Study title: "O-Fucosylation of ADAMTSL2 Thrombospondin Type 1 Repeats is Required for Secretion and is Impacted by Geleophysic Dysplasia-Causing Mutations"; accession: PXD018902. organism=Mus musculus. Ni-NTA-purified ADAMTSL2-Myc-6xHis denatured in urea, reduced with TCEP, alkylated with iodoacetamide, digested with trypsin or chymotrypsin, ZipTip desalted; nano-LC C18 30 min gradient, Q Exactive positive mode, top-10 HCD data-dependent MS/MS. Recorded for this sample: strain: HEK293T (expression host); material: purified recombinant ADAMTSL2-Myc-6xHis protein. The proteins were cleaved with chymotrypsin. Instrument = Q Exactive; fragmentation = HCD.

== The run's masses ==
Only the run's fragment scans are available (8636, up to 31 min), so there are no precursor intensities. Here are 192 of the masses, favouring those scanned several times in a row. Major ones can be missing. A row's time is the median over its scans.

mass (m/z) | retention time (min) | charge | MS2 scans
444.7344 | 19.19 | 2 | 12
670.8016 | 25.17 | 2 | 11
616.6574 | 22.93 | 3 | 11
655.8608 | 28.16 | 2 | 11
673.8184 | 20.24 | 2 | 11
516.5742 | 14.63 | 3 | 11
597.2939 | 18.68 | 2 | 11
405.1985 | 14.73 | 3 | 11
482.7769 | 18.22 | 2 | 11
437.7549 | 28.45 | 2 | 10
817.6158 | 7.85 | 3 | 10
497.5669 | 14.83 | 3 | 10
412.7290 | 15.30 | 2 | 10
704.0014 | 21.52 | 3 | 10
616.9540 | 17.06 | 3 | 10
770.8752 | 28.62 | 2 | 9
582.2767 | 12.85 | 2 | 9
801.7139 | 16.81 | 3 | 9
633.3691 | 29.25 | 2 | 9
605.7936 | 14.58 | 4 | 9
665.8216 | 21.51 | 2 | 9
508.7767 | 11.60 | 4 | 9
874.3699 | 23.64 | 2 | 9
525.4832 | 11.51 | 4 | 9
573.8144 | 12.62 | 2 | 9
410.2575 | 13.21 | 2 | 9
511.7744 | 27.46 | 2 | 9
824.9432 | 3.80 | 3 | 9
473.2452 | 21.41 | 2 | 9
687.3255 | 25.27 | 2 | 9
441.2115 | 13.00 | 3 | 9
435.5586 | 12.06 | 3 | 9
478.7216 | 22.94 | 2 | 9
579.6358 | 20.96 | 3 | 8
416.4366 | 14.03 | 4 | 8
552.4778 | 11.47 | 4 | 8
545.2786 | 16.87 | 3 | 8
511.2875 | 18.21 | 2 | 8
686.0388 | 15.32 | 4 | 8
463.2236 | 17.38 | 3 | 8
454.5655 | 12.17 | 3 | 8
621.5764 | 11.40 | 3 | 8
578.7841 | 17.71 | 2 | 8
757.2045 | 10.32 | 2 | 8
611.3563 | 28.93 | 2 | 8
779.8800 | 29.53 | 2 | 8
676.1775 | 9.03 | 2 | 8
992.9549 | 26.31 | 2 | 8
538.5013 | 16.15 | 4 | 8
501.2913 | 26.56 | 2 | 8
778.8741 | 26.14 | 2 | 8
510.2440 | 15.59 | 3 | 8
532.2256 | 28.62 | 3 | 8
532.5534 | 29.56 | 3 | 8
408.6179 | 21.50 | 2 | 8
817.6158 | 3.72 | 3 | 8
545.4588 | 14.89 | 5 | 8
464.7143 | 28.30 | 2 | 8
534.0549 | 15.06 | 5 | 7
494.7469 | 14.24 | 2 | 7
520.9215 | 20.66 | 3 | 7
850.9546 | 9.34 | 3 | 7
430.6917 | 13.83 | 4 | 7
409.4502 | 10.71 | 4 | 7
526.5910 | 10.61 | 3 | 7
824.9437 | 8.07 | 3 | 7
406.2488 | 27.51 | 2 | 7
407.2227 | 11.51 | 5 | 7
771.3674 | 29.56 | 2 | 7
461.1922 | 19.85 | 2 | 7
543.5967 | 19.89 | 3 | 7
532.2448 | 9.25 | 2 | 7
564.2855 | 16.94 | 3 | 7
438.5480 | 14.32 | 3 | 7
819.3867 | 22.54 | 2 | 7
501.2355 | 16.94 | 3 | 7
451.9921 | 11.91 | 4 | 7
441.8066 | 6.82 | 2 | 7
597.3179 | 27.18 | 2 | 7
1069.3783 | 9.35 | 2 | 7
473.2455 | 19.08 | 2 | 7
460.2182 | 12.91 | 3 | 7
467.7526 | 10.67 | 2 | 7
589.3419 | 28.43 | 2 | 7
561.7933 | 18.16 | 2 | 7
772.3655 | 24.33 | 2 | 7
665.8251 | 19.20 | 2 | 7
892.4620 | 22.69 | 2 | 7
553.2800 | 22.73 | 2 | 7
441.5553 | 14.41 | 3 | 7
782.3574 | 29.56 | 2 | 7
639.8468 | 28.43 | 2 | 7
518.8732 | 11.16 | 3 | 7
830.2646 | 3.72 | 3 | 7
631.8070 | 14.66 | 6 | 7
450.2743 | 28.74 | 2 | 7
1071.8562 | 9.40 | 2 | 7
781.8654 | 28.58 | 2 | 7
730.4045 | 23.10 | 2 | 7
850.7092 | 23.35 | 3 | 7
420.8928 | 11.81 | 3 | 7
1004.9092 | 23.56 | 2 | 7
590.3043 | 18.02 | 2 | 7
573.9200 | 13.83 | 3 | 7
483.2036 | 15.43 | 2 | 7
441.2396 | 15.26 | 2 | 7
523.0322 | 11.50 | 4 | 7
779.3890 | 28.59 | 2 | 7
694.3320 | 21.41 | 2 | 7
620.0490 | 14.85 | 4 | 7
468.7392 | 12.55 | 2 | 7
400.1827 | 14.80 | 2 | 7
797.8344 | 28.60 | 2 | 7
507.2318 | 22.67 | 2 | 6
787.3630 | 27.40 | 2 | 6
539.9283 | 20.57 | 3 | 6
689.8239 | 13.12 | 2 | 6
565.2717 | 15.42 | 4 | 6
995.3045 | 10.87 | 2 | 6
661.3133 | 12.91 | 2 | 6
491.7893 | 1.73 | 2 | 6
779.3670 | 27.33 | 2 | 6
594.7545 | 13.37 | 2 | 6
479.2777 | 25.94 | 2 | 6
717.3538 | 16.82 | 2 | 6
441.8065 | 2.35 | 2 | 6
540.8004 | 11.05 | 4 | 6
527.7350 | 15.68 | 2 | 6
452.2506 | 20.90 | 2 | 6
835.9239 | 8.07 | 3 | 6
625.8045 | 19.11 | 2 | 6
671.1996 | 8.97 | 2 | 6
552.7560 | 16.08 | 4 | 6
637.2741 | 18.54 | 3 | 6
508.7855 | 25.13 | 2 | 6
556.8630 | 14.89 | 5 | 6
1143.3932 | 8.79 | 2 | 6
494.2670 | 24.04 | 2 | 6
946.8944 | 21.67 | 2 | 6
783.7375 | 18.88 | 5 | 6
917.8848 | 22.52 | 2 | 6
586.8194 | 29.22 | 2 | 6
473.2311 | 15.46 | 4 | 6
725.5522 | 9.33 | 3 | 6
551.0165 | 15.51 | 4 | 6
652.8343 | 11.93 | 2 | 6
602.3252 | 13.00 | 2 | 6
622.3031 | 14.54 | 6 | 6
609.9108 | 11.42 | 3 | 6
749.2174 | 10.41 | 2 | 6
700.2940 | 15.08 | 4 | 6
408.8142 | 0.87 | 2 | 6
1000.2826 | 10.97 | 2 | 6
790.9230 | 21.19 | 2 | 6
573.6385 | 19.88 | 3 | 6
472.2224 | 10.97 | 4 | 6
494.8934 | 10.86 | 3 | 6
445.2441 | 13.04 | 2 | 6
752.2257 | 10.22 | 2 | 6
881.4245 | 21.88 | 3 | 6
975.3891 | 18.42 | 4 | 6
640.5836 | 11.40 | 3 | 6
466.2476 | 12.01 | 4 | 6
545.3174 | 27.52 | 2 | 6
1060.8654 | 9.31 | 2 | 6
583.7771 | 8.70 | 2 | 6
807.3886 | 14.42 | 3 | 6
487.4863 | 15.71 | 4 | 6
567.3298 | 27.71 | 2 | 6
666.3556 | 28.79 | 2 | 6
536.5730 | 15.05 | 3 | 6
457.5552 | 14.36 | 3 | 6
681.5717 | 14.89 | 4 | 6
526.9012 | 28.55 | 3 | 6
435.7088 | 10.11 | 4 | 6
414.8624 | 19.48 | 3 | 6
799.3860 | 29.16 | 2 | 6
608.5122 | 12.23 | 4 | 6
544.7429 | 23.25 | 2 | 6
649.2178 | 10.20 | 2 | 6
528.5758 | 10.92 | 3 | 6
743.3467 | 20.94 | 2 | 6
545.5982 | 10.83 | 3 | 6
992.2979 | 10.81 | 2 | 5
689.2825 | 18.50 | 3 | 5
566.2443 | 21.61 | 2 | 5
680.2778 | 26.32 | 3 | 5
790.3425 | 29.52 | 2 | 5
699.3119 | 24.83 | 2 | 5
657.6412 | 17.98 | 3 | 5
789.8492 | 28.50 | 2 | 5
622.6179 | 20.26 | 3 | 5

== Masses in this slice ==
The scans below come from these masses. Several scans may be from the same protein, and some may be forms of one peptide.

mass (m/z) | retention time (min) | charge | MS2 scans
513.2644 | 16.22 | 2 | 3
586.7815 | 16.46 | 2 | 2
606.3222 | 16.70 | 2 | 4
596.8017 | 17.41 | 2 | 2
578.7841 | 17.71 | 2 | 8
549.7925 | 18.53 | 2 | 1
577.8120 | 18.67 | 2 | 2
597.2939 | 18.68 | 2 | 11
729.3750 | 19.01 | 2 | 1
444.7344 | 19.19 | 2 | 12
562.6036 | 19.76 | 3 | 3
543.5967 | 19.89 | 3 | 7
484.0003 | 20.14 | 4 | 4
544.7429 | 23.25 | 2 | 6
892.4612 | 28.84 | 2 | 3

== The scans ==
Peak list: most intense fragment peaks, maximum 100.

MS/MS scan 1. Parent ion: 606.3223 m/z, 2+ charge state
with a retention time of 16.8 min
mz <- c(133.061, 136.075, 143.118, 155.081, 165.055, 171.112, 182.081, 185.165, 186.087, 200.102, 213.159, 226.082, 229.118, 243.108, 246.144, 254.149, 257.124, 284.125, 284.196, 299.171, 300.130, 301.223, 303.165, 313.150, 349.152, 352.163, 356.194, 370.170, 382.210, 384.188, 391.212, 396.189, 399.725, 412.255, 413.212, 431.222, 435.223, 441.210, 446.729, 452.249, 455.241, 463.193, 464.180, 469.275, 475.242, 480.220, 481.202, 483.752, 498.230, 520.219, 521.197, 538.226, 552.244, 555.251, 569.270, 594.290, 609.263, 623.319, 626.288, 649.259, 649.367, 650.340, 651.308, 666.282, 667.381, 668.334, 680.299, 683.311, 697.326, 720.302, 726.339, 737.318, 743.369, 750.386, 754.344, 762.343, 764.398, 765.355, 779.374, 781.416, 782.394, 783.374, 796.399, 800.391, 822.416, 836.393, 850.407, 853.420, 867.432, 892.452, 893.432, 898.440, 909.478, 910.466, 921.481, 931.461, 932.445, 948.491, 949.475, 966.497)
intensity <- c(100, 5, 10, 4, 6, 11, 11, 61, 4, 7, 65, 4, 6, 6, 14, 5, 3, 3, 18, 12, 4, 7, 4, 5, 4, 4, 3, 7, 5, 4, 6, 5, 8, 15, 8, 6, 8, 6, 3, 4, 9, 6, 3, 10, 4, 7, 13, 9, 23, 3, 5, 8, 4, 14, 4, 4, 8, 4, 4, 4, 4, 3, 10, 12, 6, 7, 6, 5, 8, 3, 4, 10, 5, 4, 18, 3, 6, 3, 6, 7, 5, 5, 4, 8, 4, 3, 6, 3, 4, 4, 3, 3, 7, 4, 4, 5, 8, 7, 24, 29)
First choice: IVAQGPTNQGLN
Probability correct: 99%
From: ADAMTS-like protein 2 (Adamtsl2, Q7TSK7)
Peak labels:
y1	133.061
internal VA-CO	143.118
internal GP	155.081
internal VA	171.112
a2	185.165
internal QG	186.087
internal AQ	200.102
b2	213.159
y2-NH3	229.118
internal NQ	243.108
y2	246.144
internal AQG	257.124
b3	284.196
internal VAQ	299.171
internal NQG	300.130
y3	303.165
internal PTN	313.150
internal VAQG	356.194
internal GPTN	370.170
internal QGPT	384.188
b4	412.255
y4-H2O	413.212
y4	431.222
internal PTNQ	441.210
b5-NH3	452.249
b5	469.275
internal PTNQG	498.230
b7-H2O	649.367
b7	667.381
y7-NH3	726.339
y7	743.369
b8-NH3	764.398
b8	781.416
y8	800.391
b9-NH3	892.452
b9	909.478
b10-H2O	948.491
b10-NH3	949.475
b10	966.497

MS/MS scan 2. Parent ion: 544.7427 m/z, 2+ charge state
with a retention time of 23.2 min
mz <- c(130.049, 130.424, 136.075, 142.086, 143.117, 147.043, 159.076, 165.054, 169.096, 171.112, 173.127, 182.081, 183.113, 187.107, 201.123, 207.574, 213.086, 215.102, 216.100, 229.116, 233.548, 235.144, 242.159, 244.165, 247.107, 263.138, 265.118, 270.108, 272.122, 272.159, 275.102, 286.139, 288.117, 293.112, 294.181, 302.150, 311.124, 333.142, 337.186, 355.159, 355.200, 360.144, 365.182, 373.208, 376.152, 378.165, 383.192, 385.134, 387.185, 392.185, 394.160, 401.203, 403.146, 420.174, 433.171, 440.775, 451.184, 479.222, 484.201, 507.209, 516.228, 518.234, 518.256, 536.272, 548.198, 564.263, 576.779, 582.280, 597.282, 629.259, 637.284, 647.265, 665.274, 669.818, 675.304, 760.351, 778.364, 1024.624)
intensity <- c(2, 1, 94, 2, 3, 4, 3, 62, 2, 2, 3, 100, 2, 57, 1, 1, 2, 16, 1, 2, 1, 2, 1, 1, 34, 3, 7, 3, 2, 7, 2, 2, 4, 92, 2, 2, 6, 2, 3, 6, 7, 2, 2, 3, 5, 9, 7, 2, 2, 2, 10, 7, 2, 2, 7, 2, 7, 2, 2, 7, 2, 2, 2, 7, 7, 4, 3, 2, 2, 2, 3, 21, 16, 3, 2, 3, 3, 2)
First choice: DVYETGIEY
Probability correct: 99%
From: ADAMTS-like protein 2 (Adamtsl2, Q7TSK7)
Peak labels:
Y immonium	136.075
internal GI-CO	143.117
internal TG	159.076
internal GI	171.112
y1	182.081
a2	187.107
b2	215.102
internal VY-CO	235.144
internal VY	263.138
internal ETG-H2O	270.108
internal TGI	272.159
internal ETG	288.117
y2-H2O	293.112
y2	311.124
internal YET-H2O	376.152
b3	378.165
internal YET	394.160
internal ETGI	401.203
internal YETG	451.184
b4	507.209
y5-H2O	564.263
y5	582.280
a6	637.284
b6-H2O	647.265
b6	665.274
b7-H2O	760.351
b7	778.364

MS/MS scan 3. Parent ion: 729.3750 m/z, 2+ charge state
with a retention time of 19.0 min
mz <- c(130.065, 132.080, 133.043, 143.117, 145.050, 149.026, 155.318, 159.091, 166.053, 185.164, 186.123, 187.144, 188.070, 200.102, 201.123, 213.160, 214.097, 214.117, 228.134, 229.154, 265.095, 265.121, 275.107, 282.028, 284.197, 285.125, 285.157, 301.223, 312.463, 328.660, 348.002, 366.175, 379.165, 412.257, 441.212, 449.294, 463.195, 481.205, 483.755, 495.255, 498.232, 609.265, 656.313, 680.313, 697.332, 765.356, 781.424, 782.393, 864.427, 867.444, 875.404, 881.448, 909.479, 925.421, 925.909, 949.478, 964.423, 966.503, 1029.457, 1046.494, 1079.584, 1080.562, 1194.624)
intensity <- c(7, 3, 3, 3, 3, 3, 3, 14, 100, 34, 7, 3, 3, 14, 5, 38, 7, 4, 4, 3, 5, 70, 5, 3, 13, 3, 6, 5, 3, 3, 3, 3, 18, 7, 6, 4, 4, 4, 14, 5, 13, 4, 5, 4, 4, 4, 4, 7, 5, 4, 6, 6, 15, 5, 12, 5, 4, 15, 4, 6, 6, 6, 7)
Relative to scan 1, this peptide measures about 246.11 Da heavier. The peaks in common include that scan's b2, b3, b4, b8, b9 and b10. Shifted by that mass: that scan's y1 to 379.165 (y3 here), y8 to 1046.494 (y10 here).
First choice: IVAQGPTNQGLNVM[Oxidation]
Probability correct: 99%
From: ADAMTS-like protein 2 (Adamtsl2, Q7TSK7)
Peak labels:
y1	166.053
a2	185.164
internal NV-CO	186.123
internal AQ	200.102
y2-CH4SO	201.123
b2	213.160
internal NV	214.117
internal LN	228.134
y2	265.121
b3	284.197
internal GLN	285.157
y3	379.165
b4	412.257
internal PTNQ	441.212
internal PTNQG	498.232
b8	781.424
b9	909.479
b10-NH3	949.478
b10	966.503
y10	1046.494
b11	1079.584

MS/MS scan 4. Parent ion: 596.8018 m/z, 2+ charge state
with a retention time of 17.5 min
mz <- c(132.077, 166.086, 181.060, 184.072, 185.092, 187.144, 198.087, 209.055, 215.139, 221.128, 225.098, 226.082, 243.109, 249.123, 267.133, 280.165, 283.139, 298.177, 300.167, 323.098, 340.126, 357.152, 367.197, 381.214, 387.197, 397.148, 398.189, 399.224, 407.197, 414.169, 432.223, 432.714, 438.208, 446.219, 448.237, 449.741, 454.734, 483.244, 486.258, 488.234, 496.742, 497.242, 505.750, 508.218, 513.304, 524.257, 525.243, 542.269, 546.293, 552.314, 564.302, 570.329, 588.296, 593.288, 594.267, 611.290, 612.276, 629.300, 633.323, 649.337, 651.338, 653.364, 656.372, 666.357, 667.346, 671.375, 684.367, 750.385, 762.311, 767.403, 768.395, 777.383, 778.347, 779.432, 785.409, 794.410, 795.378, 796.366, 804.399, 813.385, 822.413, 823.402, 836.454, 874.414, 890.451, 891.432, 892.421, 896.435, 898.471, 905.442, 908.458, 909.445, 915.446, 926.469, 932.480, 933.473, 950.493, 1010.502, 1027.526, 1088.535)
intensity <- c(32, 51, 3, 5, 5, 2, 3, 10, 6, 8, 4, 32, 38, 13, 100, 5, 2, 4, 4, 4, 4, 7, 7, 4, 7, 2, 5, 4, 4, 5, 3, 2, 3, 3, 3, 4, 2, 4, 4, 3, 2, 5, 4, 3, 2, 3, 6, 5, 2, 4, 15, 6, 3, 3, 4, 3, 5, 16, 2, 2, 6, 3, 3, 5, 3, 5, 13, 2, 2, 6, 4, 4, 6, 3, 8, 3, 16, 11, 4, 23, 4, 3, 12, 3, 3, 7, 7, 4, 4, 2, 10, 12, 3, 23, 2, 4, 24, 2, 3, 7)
First choice: NQNGKSPSITF
Probability correct: 99%
From: ADAMTS-like protein 2 (Adamtsl2, Q7TSK7)
Peak labels:
y1	166.086
internal SP	185.092
internal IT-CO	187.144
internal IT	215.139
b2-H2O	225.098
b2-NH3	226.082
b2	243.109
y2-H2O	249.123
y2	267.133
internal PSI-H2O	280.165
internal PSI	298.177
internal NGK	300.167
b3-NH3	340.126
b3	357.152
y7-H2O²⁺	381.214
internal NGKS	387.197
b4-NH3	397.148
b8-H2O²⁺	398.189
internal PSIT	399.224
b8²⁺	407.197
b4	414.169
b9-H2O²⁺	454.734
b10-NH3²⁺	505.750
b5-H2O	524.257
b5-NH3	525.243
b5	542.269
y5-H2O	546.293
y5	564.302
b6-H2O	611.290
b6-NH3	612.276
b6	629.300
y6-H2O	633.323
y6	651.338
y7	779.432
b8-H2O	795.378
b8-NH3	796.366
b8	813.385
y8	836.454
a9	898.471
b9-H2O	908.458
b9-NH3	909.445
b9	926.469
y9-H2O	932.480
y9-NH3	933.473
y9	950.493
b10	1027.526

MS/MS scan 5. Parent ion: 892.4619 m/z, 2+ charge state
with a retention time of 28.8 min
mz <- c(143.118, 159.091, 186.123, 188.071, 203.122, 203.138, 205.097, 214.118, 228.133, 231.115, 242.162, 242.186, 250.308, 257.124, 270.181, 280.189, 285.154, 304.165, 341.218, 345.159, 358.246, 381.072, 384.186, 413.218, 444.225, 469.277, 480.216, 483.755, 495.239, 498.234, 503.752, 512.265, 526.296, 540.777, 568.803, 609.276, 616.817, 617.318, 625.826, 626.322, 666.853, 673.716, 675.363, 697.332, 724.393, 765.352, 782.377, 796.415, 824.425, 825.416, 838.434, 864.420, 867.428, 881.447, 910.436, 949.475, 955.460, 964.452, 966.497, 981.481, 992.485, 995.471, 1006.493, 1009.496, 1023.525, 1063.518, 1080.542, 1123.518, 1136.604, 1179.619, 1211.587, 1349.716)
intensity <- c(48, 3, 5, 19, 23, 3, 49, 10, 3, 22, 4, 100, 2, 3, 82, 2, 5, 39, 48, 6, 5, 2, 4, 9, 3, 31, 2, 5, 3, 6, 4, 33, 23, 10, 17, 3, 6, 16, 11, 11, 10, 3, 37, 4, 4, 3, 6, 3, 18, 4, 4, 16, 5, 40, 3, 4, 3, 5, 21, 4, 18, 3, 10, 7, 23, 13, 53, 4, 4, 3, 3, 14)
First choice: [Carbamidomethyl]-IVAQGPTNQGLNVMVW
Probability correct: 60%
From: ADAMTS-like protein 2 (Adamtsl2, Q7TSK7), if the peptide is right
Peak labels:
a1	143.118
W immonium	159.091
internal NV-CO	186.123
internal VM-CO	203.122
y1	205.097
internal NV	214.118
internal LN	228.133
internal VM	231.115
a2	242.186
internal AQG	257.124
b2	270.181
internal GLN	285.154
y2	304.165
b3	341.218
internal NVM	345.159
internal QGPT	384.186
internal NVMV	444.225
b4	469.277
internal PTNQG	498.234
b5	526.296
b7	724.393
b8	838.434
b9-NH3	949.475
b9	966.497
b10-NH3	1006.493
b10	1023.525
b11	1136.604
b13	1349.716

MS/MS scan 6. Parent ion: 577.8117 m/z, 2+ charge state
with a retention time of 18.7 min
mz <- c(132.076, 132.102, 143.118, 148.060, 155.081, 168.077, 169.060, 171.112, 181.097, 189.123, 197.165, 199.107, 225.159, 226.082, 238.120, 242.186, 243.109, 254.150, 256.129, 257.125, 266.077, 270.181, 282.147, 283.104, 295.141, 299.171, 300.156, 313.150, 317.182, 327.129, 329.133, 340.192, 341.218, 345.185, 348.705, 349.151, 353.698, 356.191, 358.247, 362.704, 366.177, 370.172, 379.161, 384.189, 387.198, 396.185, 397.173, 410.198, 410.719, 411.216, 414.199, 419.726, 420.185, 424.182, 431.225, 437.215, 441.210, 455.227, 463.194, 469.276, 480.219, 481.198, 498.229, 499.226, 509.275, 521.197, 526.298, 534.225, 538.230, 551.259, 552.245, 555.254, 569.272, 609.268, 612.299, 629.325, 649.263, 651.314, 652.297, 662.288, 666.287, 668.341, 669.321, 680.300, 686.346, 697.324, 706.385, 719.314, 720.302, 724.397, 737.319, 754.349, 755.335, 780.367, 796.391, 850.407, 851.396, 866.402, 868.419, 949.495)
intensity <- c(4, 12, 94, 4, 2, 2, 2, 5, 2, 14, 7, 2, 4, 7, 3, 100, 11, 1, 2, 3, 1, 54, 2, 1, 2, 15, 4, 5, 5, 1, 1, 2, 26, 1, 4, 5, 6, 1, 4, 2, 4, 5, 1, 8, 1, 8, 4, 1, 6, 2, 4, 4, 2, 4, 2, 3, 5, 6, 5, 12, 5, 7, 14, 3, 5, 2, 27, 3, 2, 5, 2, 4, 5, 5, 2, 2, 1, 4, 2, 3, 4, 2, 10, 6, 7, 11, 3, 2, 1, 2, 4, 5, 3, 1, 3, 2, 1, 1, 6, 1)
Relative to scan 1, this peptide measures about 57.02 Da lighter. Moved by the same mass: that scan's b8 to 724.397 (b7 here), y2 to 189.123, y7 to 686.346.
First choice: [Carbamidomethyl]-IVAQGPTNQGL
Probability correct: 90%
From: ADAMTS-like protein 2 (Adamtsl2, Q7TSK7)
Peak labels:
y1	132.102
a1	143.118
internal GP	155.081
b1	171.112
internal PT-H2O	181.097
y2	189.123
internal PT	199.107
internal GPT-H2O	238.120
a2	242.186
internal NQ	243.109
internal GPT	256.129
internal AQG	257.125
b2	270.181
internal PTN-H2O	295.141
y3-H2O	299.171
y3-NH3	300.156
internal PTN	313.150
y3	317.182
b3	341.218
internal VAQG	356.191
internal GPTN	370.172
internal QGPT	384.189
y4-NH3	414.199
y4	431.225
internal PTNQ	441.210
b4	469.276
internal PTNQG	498.229
b5-NH3	509.275
b5	526.298
y6-NH3	612.299
y6	629.325
y7-H2O	668.341
y7-NH3	669.321
y7	686.346
b7-H2O	706.385
b7	724.397
y8-H2O	796.391
y9-NH3	868.419

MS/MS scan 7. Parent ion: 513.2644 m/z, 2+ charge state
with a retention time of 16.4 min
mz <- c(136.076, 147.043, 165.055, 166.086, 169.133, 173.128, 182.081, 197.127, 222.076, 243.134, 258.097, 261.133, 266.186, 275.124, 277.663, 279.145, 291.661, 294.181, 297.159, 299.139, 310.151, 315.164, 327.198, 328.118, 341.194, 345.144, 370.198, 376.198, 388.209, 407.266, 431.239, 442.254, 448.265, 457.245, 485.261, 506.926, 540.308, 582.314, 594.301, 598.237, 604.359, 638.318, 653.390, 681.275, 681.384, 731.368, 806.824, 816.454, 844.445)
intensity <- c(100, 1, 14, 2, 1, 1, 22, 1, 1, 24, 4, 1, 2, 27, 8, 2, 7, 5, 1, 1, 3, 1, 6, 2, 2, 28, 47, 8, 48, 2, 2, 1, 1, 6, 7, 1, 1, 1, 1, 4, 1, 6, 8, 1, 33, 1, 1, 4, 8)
First choice: HHLPPVYY
Probability correct: 99%
From: ADAMTS-like protein 2 (Adamtsl2, Q7TSK7)
Peak labels:
Y immonium	136.076
internal PV-CO	169.133
y1	182.081
internal PV	197.127
b4²⁺	243.134
b2	275.124
b5²⁺	291.661
internal PPV	294.181
b6²⁺	341.194
y2	345.144
b3-H2O	370.198
b3	388.209
internal LPPV	407.266
internal PPVY	457.245
b4	485.261
b5	582.314
y5	638.318
a6	653.390
b6	681.384
a7	816.454
b7	844.445

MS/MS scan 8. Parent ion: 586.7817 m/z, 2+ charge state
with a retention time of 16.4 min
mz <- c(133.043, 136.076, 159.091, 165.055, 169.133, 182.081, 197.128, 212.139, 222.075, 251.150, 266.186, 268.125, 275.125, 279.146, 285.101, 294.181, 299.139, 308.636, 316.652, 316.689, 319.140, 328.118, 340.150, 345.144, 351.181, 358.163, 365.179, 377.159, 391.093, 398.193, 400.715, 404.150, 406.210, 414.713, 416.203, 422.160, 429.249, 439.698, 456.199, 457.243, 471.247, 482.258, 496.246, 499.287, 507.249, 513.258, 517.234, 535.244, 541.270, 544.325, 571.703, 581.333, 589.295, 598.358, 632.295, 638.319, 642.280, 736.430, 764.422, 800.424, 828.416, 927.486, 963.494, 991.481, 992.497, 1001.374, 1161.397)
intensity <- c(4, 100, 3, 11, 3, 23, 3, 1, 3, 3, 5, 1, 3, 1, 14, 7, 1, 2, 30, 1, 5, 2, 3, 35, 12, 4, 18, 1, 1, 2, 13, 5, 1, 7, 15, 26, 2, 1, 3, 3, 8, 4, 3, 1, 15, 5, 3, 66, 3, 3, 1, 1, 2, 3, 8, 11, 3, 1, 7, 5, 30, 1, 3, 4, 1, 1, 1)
Against scan 7, the neutral mass is about 147.03 Da heavier. Shared peaks include scan 7's y1, y2 and y5. Shifted by that mass, divided by the ion's charge: scan 7's b2 to 422.160 (b3 here), b3 to 535.244 (b4 here), b4 to 632.295 (b5 here), b4²⁺ to 316.652 (b5²⁺ here), b5²⁺ to 365.179 (b6²⁺ here).
First choice: M[Oxidation]HHLPPVYY
Probability correct: 98%
From: ADAMTS-like protein 2 (Adamtsl2, Q7TSK7)
Peak labels:
Y immonium	136.076
internal PV-CO	169.133
y1	182.081
internal PV	197.128
internal HL	251.150
b4²⁺	268.125
internal HH	275.125
b2	285.101
internal PPV	294.181
b5²⁺	316.652
y2	345.144
b3-CH4SO	358.163
b6²⁺	365.179
b3-H2O	404.150
b7²⁺	414.713
b3	422.160
internal PPVY	457.243
b4-CH4SO	471.247
b8²⁺	496.246
a4	507.249
y8²⁺	513.258
b4-H2O	517.234
b4	535.244
y4	541.270
b5	632.295
y5	638.319
b7-CH4SO	764.422
a7	800.424
b7	828.416
b8-CH4SO	927.486
b8	991.481

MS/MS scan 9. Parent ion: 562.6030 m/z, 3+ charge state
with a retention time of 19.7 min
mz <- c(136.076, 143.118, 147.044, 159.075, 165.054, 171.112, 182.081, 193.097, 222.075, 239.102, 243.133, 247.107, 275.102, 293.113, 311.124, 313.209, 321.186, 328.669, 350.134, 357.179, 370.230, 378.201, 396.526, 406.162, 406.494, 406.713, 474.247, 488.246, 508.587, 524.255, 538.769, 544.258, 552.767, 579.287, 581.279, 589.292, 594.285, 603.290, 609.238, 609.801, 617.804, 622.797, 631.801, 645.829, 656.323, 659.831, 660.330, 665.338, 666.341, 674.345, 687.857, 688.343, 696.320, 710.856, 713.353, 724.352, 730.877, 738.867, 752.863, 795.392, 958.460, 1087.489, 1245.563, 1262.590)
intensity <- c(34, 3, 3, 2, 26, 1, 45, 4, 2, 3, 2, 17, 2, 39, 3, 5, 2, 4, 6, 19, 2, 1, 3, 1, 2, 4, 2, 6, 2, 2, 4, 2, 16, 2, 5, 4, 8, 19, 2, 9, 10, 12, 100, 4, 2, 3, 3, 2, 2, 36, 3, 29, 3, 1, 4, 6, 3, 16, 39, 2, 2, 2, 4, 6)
First choice: RRPMD[Carbamidomethyl]VYETGIEY
Probability correct: 25%
Other possibilities: [Carbamidomethyl]-RRPMDVYETGIEY (20%); RRPM[Carbamidomethyl]DVYETGIEY (20%)
From: ADAMTS-like protein 2 (Adamtsl2, Q7TSK7), if the peptide is right
Peak labels (top candidate):
Y immonium	136.076
internal GI-CO	143.118
internal TG	159.075
internal GI	171.112
y1	182.081
internal IE	243.133
y2-H2O	293.113
y2	311.124
b2	313.209
b5²⁺	357.179
b6²⁺	406.713
b7²⁺	488.246
b8-NH3²⁺	544.258
b8²⁺	552.767
b9-H2O²⁺	594.285
b9²⁺	603.290
b10-H2O²⁺	622.797
b10²⁺	631.801
b11²⁺	688.343
b5-NH3	696.320
b5	713.353
b12²⁺	752.863
b6-NH3	795.392
b7-NH3	958.460
b8-NH3	1087.489
b10-NH3	1245.563
b10	1262.590

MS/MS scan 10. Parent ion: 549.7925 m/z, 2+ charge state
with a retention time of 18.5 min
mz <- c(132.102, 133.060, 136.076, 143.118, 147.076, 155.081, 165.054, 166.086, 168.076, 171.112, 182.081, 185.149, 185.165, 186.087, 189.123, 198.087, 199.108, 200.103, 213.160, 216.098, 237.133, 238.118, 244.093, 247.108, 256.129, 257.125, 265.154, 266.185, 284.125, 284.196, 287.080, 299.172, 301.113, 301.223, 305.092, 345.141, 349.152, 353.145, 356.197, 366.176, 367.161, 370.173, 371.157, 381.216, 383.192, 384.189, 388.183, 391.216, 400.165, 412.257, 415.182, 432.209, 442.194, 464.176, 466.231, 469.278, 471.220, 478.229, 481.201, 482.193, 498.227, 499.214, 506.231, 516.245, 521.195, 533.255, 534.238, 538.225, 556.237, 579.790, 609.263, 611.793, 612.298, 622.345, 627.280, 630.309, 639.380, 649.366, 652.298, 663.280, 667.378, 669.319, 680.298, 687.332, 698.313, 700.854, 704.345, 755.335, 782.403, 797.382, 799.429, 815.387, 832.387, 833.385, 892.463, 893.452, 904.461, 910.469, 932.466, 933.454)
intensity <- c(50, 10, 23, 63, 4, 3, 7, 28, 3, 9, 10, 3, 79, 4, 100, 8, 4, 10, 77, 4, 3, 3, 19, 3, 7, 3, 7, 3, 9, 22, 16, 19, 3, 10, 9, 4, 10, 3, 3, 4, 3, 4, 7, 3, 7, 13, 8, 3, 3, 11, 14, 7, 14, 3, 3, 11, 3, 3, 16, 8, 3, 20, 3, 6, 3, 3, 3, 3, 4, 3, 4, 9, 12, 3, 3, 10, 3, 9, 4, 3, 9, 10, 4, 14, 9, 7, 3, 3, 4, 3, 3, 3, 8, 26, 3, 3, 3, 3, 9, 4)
Compared with scan 6, the neutral mass is about 56.04 Da lighter. Recurring here: that scan's y1 and y2. Moved by the same mass: scan 6's y7 to 630.309 (y6 here).
First choice: IVAQGPTN[Deamidated]QGL
Probability correct: 98%
From: ADAMTS-like protein 2 (Adamtsl2, Q7TSK7)
Peak labels:
y1	132.102
internal GP	155.081
y2-H2O	171.112
a2	185.165
internal QG	186.087
y2	189.123
internal PT	199.108
internal AQ	200.103
b2	213.160
internal N[Deamidated]Q-CO	216.098
internal GPT-H2O	238.118
internal N[Deamidated]Q	244.093
internal GPT	256.129
internal AQG	257.125
b3-H2O	266.185
b3	284.196
y3-H2O	299.172
internal N[Deamidated]QG	301.113
internal TN[Deamidated]Q	345.141
internal GPTN[Deamidated]	371.157
internal QGPT	384.189
b4	412.257
y4-NH3	415.182
y4	432.209
internal PTN[Deamidated]Q	442.194
b5	469.278
internal PTN[Deamidated]QG	499.214
y5	533.255
y6-H2O	612.298
y6	630.309
a7	639.380
b7-H2O	649.366
b7	667.378
y7-H2O	669.319
y7	687.332
b8	782.403
y8-H2O	797.382
y8	815.387
b9	910.469

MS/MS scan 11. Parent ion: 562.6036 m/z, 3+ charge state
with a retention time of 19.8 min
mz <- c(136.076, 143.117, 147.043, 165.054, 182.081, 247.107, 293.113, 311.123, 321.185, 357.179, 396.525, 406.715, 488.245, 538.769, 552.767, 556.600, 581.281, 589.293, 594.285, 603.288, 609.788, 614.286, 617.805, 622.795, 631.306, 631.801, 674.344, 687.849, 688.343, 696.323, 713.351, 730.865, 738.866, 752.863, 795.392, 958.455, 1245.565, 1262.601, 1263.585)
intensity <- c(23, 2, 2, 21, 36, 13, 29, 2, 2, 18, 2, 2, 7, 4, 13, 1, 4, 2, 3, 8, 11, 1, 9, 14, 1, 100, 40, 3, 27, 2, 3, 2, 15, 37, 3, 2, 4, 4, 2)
First choice: RRPMD[Carbamidomethyl]VYETGIEY
Probability correct: 30%
Other possibilities: [Carbamidomethyl]-RRPMDVYETGIEY (20%); RRPM[Carbamidomethyl]DVYETGIEY (15%)
From: ADAMTS-like protein 2 (Adamtsl2, Q7TSK7), if the peptide is right
Peak labels (top candidate):
Y immonium	136.076
y1	182.081
y2-H2O	293.113
y2	311.123
b5²⁺	357.179
b6²⁺	406.715
b7²⁺	488.245
b8²⁺	552.767
precursor-H2O³⁺	556.600
b9-H2O²⁺	594.285
b9²⁺	603.288
b10-H2O²⁺	622.795
b10²⁺	631.801
b11²⁺	688.343
b5-NH3	696.323
b5	713.351
b12²⁺	752.863
b6-NH3	795.392
b7-NH3	958.455
b10-NH3	1245.565
b10	1262.601

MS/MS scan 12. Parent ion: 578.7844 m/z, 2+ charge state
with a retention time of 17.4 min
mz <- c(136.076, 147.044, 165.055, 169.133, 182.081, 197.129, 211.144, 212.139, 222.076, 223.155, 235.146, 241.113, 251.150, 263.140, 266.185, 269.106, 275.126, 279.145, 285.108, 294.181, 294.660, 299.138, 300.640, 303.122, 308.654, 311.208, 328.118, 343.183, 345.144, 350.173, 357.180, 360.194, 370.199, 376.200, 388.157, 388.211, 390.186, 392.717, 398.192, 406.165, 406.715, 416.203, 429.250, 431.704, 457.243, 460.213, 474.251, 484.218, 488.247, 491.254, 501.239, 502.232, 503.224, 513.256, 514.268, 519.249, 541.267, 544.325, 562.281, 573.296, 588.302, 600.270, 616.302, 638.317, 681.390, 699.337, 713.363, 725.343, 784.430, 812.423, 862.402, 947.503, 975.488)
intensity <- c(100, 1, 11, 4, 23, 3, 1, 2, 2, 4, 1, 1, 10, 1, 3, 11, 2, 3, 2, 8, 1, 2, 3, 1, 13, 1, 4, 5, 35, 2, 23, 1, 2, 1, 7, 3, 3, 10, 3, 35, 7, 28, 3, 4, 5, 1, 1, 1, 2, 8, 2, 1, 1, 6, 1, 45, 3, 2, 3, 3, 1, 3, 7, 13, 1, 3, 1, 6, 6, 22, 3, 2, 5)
Against scan 8, the neutral mass is about 15.99 Da lighter. Shared peaks include that scan's y1, y2, y4 and y5. Shifted by that mass, divided by the ion's charge: that scan's b2 to 269.106, b3 to 406.165, b4 to 519.249, b5 to 616.302, b5²⁺ to 308.654.
First choice: MHHLPPVYY
Probability correct: 99%
From: ADAMTS-like protein 2 (Adamtsl2, Q7TSK7)
Peak labels:
Y immonium	136.076
internal PV-CO	169.133
y1	182.081
internal PV	197.129
internal LP	211.144
internal HL-CO	223.155
internal VY-CO	235.146
a2	241.113
internal HL	251.150
internal VY	263.140
b2	269.106
internal HH	275.126
internal PPV	294.181
b5²⁺	308.654
y2	345.144
b6²⁺	357.180
internal PVY	360.194
b3-H2O	388.157
internal HHL	388.211
b3	406.165
b7²⁺	406.715
internal PPVY	457.243
b8²⁺	488.247
a4	491.254
b4-H2O	501.239
b4	519.249
y4	541.267
b5	616.302
y5	638.317
a7	784.430
b7	812.423
b8	975.488

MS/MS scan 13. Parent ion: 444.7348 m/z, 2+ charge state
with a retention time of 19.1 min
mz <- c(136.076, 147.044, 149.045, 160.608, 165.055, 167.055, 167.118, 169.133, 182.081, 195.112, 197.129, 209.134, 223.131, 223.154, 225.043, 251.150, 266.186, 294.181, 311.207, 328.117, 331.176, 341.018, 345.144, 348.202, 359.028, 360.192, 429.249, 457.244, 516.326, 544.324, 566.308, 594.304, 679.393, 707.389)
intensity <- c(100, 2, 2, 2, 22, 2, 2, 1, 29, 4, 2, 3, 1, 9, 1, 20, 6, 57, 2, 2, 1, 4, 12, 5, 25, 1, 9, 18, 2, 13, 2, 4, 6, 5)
Compared with scan 7, this peptide measures about 137.06 Da lighter. Recurring here: scan 7's y1 and y2. Shifted by that mass, divided by the ion's charge: that scan's b3 to 251.150 (b2 here), b4 to 348.202 (b3 here), b5²⁺ to 223.131 (b4²⁺ here), b6 to 544.324 (b5 here), b7 to 707.389 (b6 here).
First choice: HLPPVYY
Probability correct: 99%
From: ADAMTS-like protein 2 (Adamtsl2, Q7TSK7)
Peak labels:
Y immonium	136.076
internal PP-CO	167.118
internal PV-CO	169.133
y1	182.081
internal PP	195.112
internal PV	197.129
b4²⁺	223.131
a2	223.154
b2	251.150
internal PPV	294.181
y2	345.144
b3	348.202
internal PVY	360.192
internal PPVY	457.244
a5	516.326
b5	544.324
a6	679.393
b6	707.389

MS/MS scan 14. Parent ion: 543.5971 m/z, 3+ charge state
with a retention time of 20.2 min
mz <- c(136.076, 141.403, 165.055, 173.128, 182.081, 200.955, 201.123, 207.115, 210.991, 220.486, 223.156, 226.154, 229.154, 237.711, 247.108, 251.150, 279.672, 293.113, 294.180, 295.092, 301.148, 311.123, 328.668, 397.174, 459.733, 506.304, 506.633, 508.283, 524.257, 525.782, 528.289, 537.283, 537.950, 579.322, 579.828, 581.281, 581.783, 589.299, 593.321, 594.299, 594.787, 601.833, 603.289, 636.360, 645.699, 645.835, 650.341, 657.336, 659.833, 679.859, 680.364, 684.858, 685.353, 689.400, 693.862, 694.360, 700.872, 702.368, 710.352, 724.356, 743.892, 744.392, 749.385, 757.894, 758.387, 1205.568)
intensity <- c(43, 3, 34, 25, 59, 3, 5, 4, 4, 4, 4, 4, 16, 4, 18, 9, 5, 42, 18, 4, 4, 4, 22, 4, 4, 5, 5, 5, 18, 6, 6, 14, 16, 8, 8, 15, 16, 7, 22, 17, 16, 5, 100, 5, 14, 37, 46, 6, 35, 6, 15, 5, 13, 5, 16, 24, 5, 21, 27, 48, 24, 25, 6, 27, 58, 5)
Relative to scan 2, the neutral mass is about 540.30 Da heavier. Shared peaks include scan 2's y1 and y2. Shifted by that mass: that scan's b6 to 1205.568 (b10 here).
First choice: RRPMDVYETGIEY
Probability correct: 99%
From: ADAMTS-like protein 2 (Adamtsl2, Q7TSK7)
Peak labels:
Y immonium	136.076
y1	182.081
y2-H2O	293.113
y2	311.123
b5²⁺	328.668
b7²⁺	459.733
b8²⁺	524.257
b10²⁺	603.289
b11²⁺	659.833
b12²⁺	724.356
b10	1205.568

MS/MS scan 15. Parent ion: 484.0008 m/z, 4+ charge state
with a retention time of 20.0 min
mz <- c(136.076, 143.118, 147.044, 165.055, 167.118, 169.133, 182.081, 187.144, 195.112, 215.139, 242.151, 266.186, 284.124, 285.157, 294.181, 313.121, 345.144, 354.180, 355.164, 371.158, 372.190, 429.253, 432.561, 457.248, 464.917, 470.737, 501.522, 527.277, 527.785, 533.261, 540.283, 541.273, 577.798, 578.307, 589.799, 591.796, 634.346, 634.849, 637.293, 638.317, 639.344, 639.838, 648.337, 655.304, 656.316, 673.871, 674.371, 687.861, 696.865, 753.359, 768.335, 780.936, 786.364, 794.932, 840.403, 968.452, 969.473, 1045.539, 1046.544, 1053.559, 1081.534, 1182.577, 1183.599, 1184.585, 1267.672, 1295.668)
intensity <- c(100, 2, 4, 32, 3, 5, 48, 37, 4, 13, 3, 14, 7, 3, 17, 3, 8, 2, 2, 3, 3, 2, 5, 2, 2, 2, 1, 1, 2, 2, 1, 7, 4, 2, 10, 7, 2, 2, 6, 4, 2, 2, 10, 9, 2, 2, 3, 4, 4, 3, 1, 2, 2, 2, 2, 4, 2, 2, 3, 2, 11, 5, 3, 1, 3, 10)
Against scan 12, the neutral mass is about 776.42 Da heavier. The peaks in common include that scan's y1, y2 and y5. Moved by the same mass, divided by the ion's charge: that scan's b3 to 1182.577 (b10 here), b4 to 1295.668 (b11 here), b5²⁺ to 696.865 (b12²⁺ here), b7²⁺ to 794.932 (b14²⁺ here).
First choice: TLLQSPHMHHLPPVYY
Probability correct: 90%
From: ADAMTS-like protein 2 (Adamtsl2, Q7TSK7)
Peak labels:
Y immonium	136.076
internal PP-CO	167.118
y1	182.081
a2	187.144
internal PP	195.112
b2	215.139
internal LQ	242.151
internal PPV	294.181
y2	345.144
b11³⁺	432.561
b12³⁺	464.917
b10²⁺	591.796
y5	638.317
b11²⁺	648.337
b12-H2O²⁺	687.861
b12²⁺	696.865
internal PHMHHL	753.359
b14²⁺	794.932
b10	1182.577
a11	1267.672
b11	1295.668

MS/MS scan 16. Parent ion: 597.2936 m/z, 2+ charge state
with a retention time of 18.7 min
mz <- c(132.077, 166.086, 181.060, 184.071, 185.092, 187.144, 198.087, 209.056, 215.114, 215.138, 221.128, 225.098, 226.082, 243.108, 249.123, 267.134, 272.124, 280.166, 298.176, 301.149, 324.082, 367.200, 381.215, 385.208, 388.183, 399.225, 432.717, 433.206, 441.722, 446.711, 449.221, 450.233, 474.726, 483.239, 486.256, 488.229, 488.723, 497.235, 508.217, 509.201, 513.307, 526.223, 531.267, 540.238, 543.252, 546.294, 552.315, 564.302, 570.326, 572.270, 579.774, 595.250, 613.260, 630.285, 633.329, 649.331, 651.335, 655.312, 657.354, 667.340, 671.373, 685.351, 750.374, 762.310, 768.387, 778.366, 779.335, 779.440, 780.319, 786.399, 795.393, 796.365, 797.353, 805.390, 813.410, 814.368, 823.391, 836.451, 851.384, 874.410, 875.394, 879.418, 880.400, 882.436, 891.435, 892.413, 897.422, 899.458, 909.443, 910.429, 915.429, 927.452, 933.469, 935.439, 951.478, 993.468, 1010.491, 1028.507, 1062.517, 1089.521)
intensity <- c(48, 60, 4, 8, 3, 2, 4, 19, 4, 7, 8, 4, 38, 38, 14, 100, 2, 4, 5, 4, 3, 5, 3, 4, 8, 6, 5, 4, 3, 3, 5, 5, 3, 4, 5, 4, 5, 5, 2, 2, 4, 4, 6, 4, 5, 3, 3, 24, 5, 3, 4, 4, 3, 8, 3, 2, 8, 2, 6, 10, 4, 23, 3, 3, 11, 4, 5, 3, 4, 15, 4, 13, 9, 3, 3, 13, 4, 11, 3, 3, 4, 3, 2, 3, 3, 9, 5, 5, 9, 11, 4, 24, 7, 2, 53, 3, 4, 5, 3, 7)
Relative to scan 4, this peptide measures about 0.98 Da heavier. The peaks in common include that scan's b2, y1, y2, y5, y6 and y8. Shifted by that mass: that scan's b5 to 543.252, b6 to 630.285, b8 to 814.368, b9 to 927.452, b10 to 1028.507.
First choice: NQN[Deamidated]GKSPSITF
Probability correct: 99%
From: ADAMTS-like protein 2 (Adamtsl2, Q7TSK7)
Peak labels:
y1	166.086
internal SP	185.092
internal IT-CO	187.144
a2	215.114
internal IT	215.138
b2-H2O	225.098
b2-NH3	226.082
b2	243.108
y2-H2O	249.123
y2	267.134
internal SPS	272.124
internal PSI-H2O	280.166
internal PSI	298.176
internal N[Deamidated]GK	301.149
y7-H2O²⁺	381.215
internal SPSI	385.208
internal N[Deamidated]GKS	388.183
internal PSIT	399.225
b5-NH3	526.223
y10-H2O²⁺	531.267
b5	543.252
y5-H2O	546.294
y5	564.302
b6-NH3	613.260
b6	630.285
y6-H2O	633.329
y6	651.335
b8-H2O	796.365
b8	814.368
y8	836.451
a9	899.458
b9-H2O	909.443
b9-NH3	910.429
b9	927.452
y9-H2O	933.469
y9	951.478
b10-H2O	1010.491
b10	1028.507
y10-NH3	1062.517

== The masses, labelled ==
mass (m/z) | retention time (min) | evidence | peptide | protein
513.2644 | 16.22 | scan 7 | HHLPPVYY | Adamtsl2
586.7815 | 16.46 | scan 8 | M[Oxidation]HHLPPVYY | Adamtsl2
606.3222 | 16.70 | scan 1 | IVAQGPTNQGLN | Adamtsl2
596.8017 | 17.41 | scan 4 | NQNGKSPSITF | Adamtsl2
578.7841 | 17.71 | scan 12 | MHHLPPVYY | Adamtsl2
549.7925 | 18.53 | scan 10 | IVAQGPTN[Deamidated]QGL | Adamtsl2
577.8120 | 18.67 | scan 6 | [Carbamidomethyl]-IVAQGPTNQGL | Adamtsl2
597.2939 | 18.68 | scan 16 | NQN[Deamidated]GKSPSITF | Adamtsl2
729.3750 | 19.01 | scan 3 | IVAQGPTNQGLNVM[Oxidation] | Adamtsl2
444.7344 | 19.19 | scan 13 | HLPPVYY | Adamtsl2
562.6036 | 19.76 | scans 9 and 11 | RRPMD[Carbamidomethyl]VYETGIEY (only a guess) | Adamtsl2, if the peptide is right
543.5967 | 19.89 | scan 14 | RRPMDVYETGIEY | Adamtsl2
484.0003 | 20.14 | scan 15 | TLLQSPHMHHLPPVYY | Adamtsl2
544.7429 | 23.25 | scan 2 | DVYETGIEY | Adamtsl2
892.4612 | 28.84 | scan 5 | [Carbamidomethyl]-IVAQGPTNQGLNVMVW (uncertain) | Adamtsl2, if the peptide is right

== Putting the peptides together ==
- Scans 1, 2, 3, 4, 6, 7, 8, 10, 12, 13, 14, 15 and 16: 10 peptides of ADAMTS-like protein 2 (Adamtsl2, Q7TSK7). These scans cover residues 287-313, 316-326 and 329-344 of its 957 residues. Scans 5, 9 and 11 may belong here too.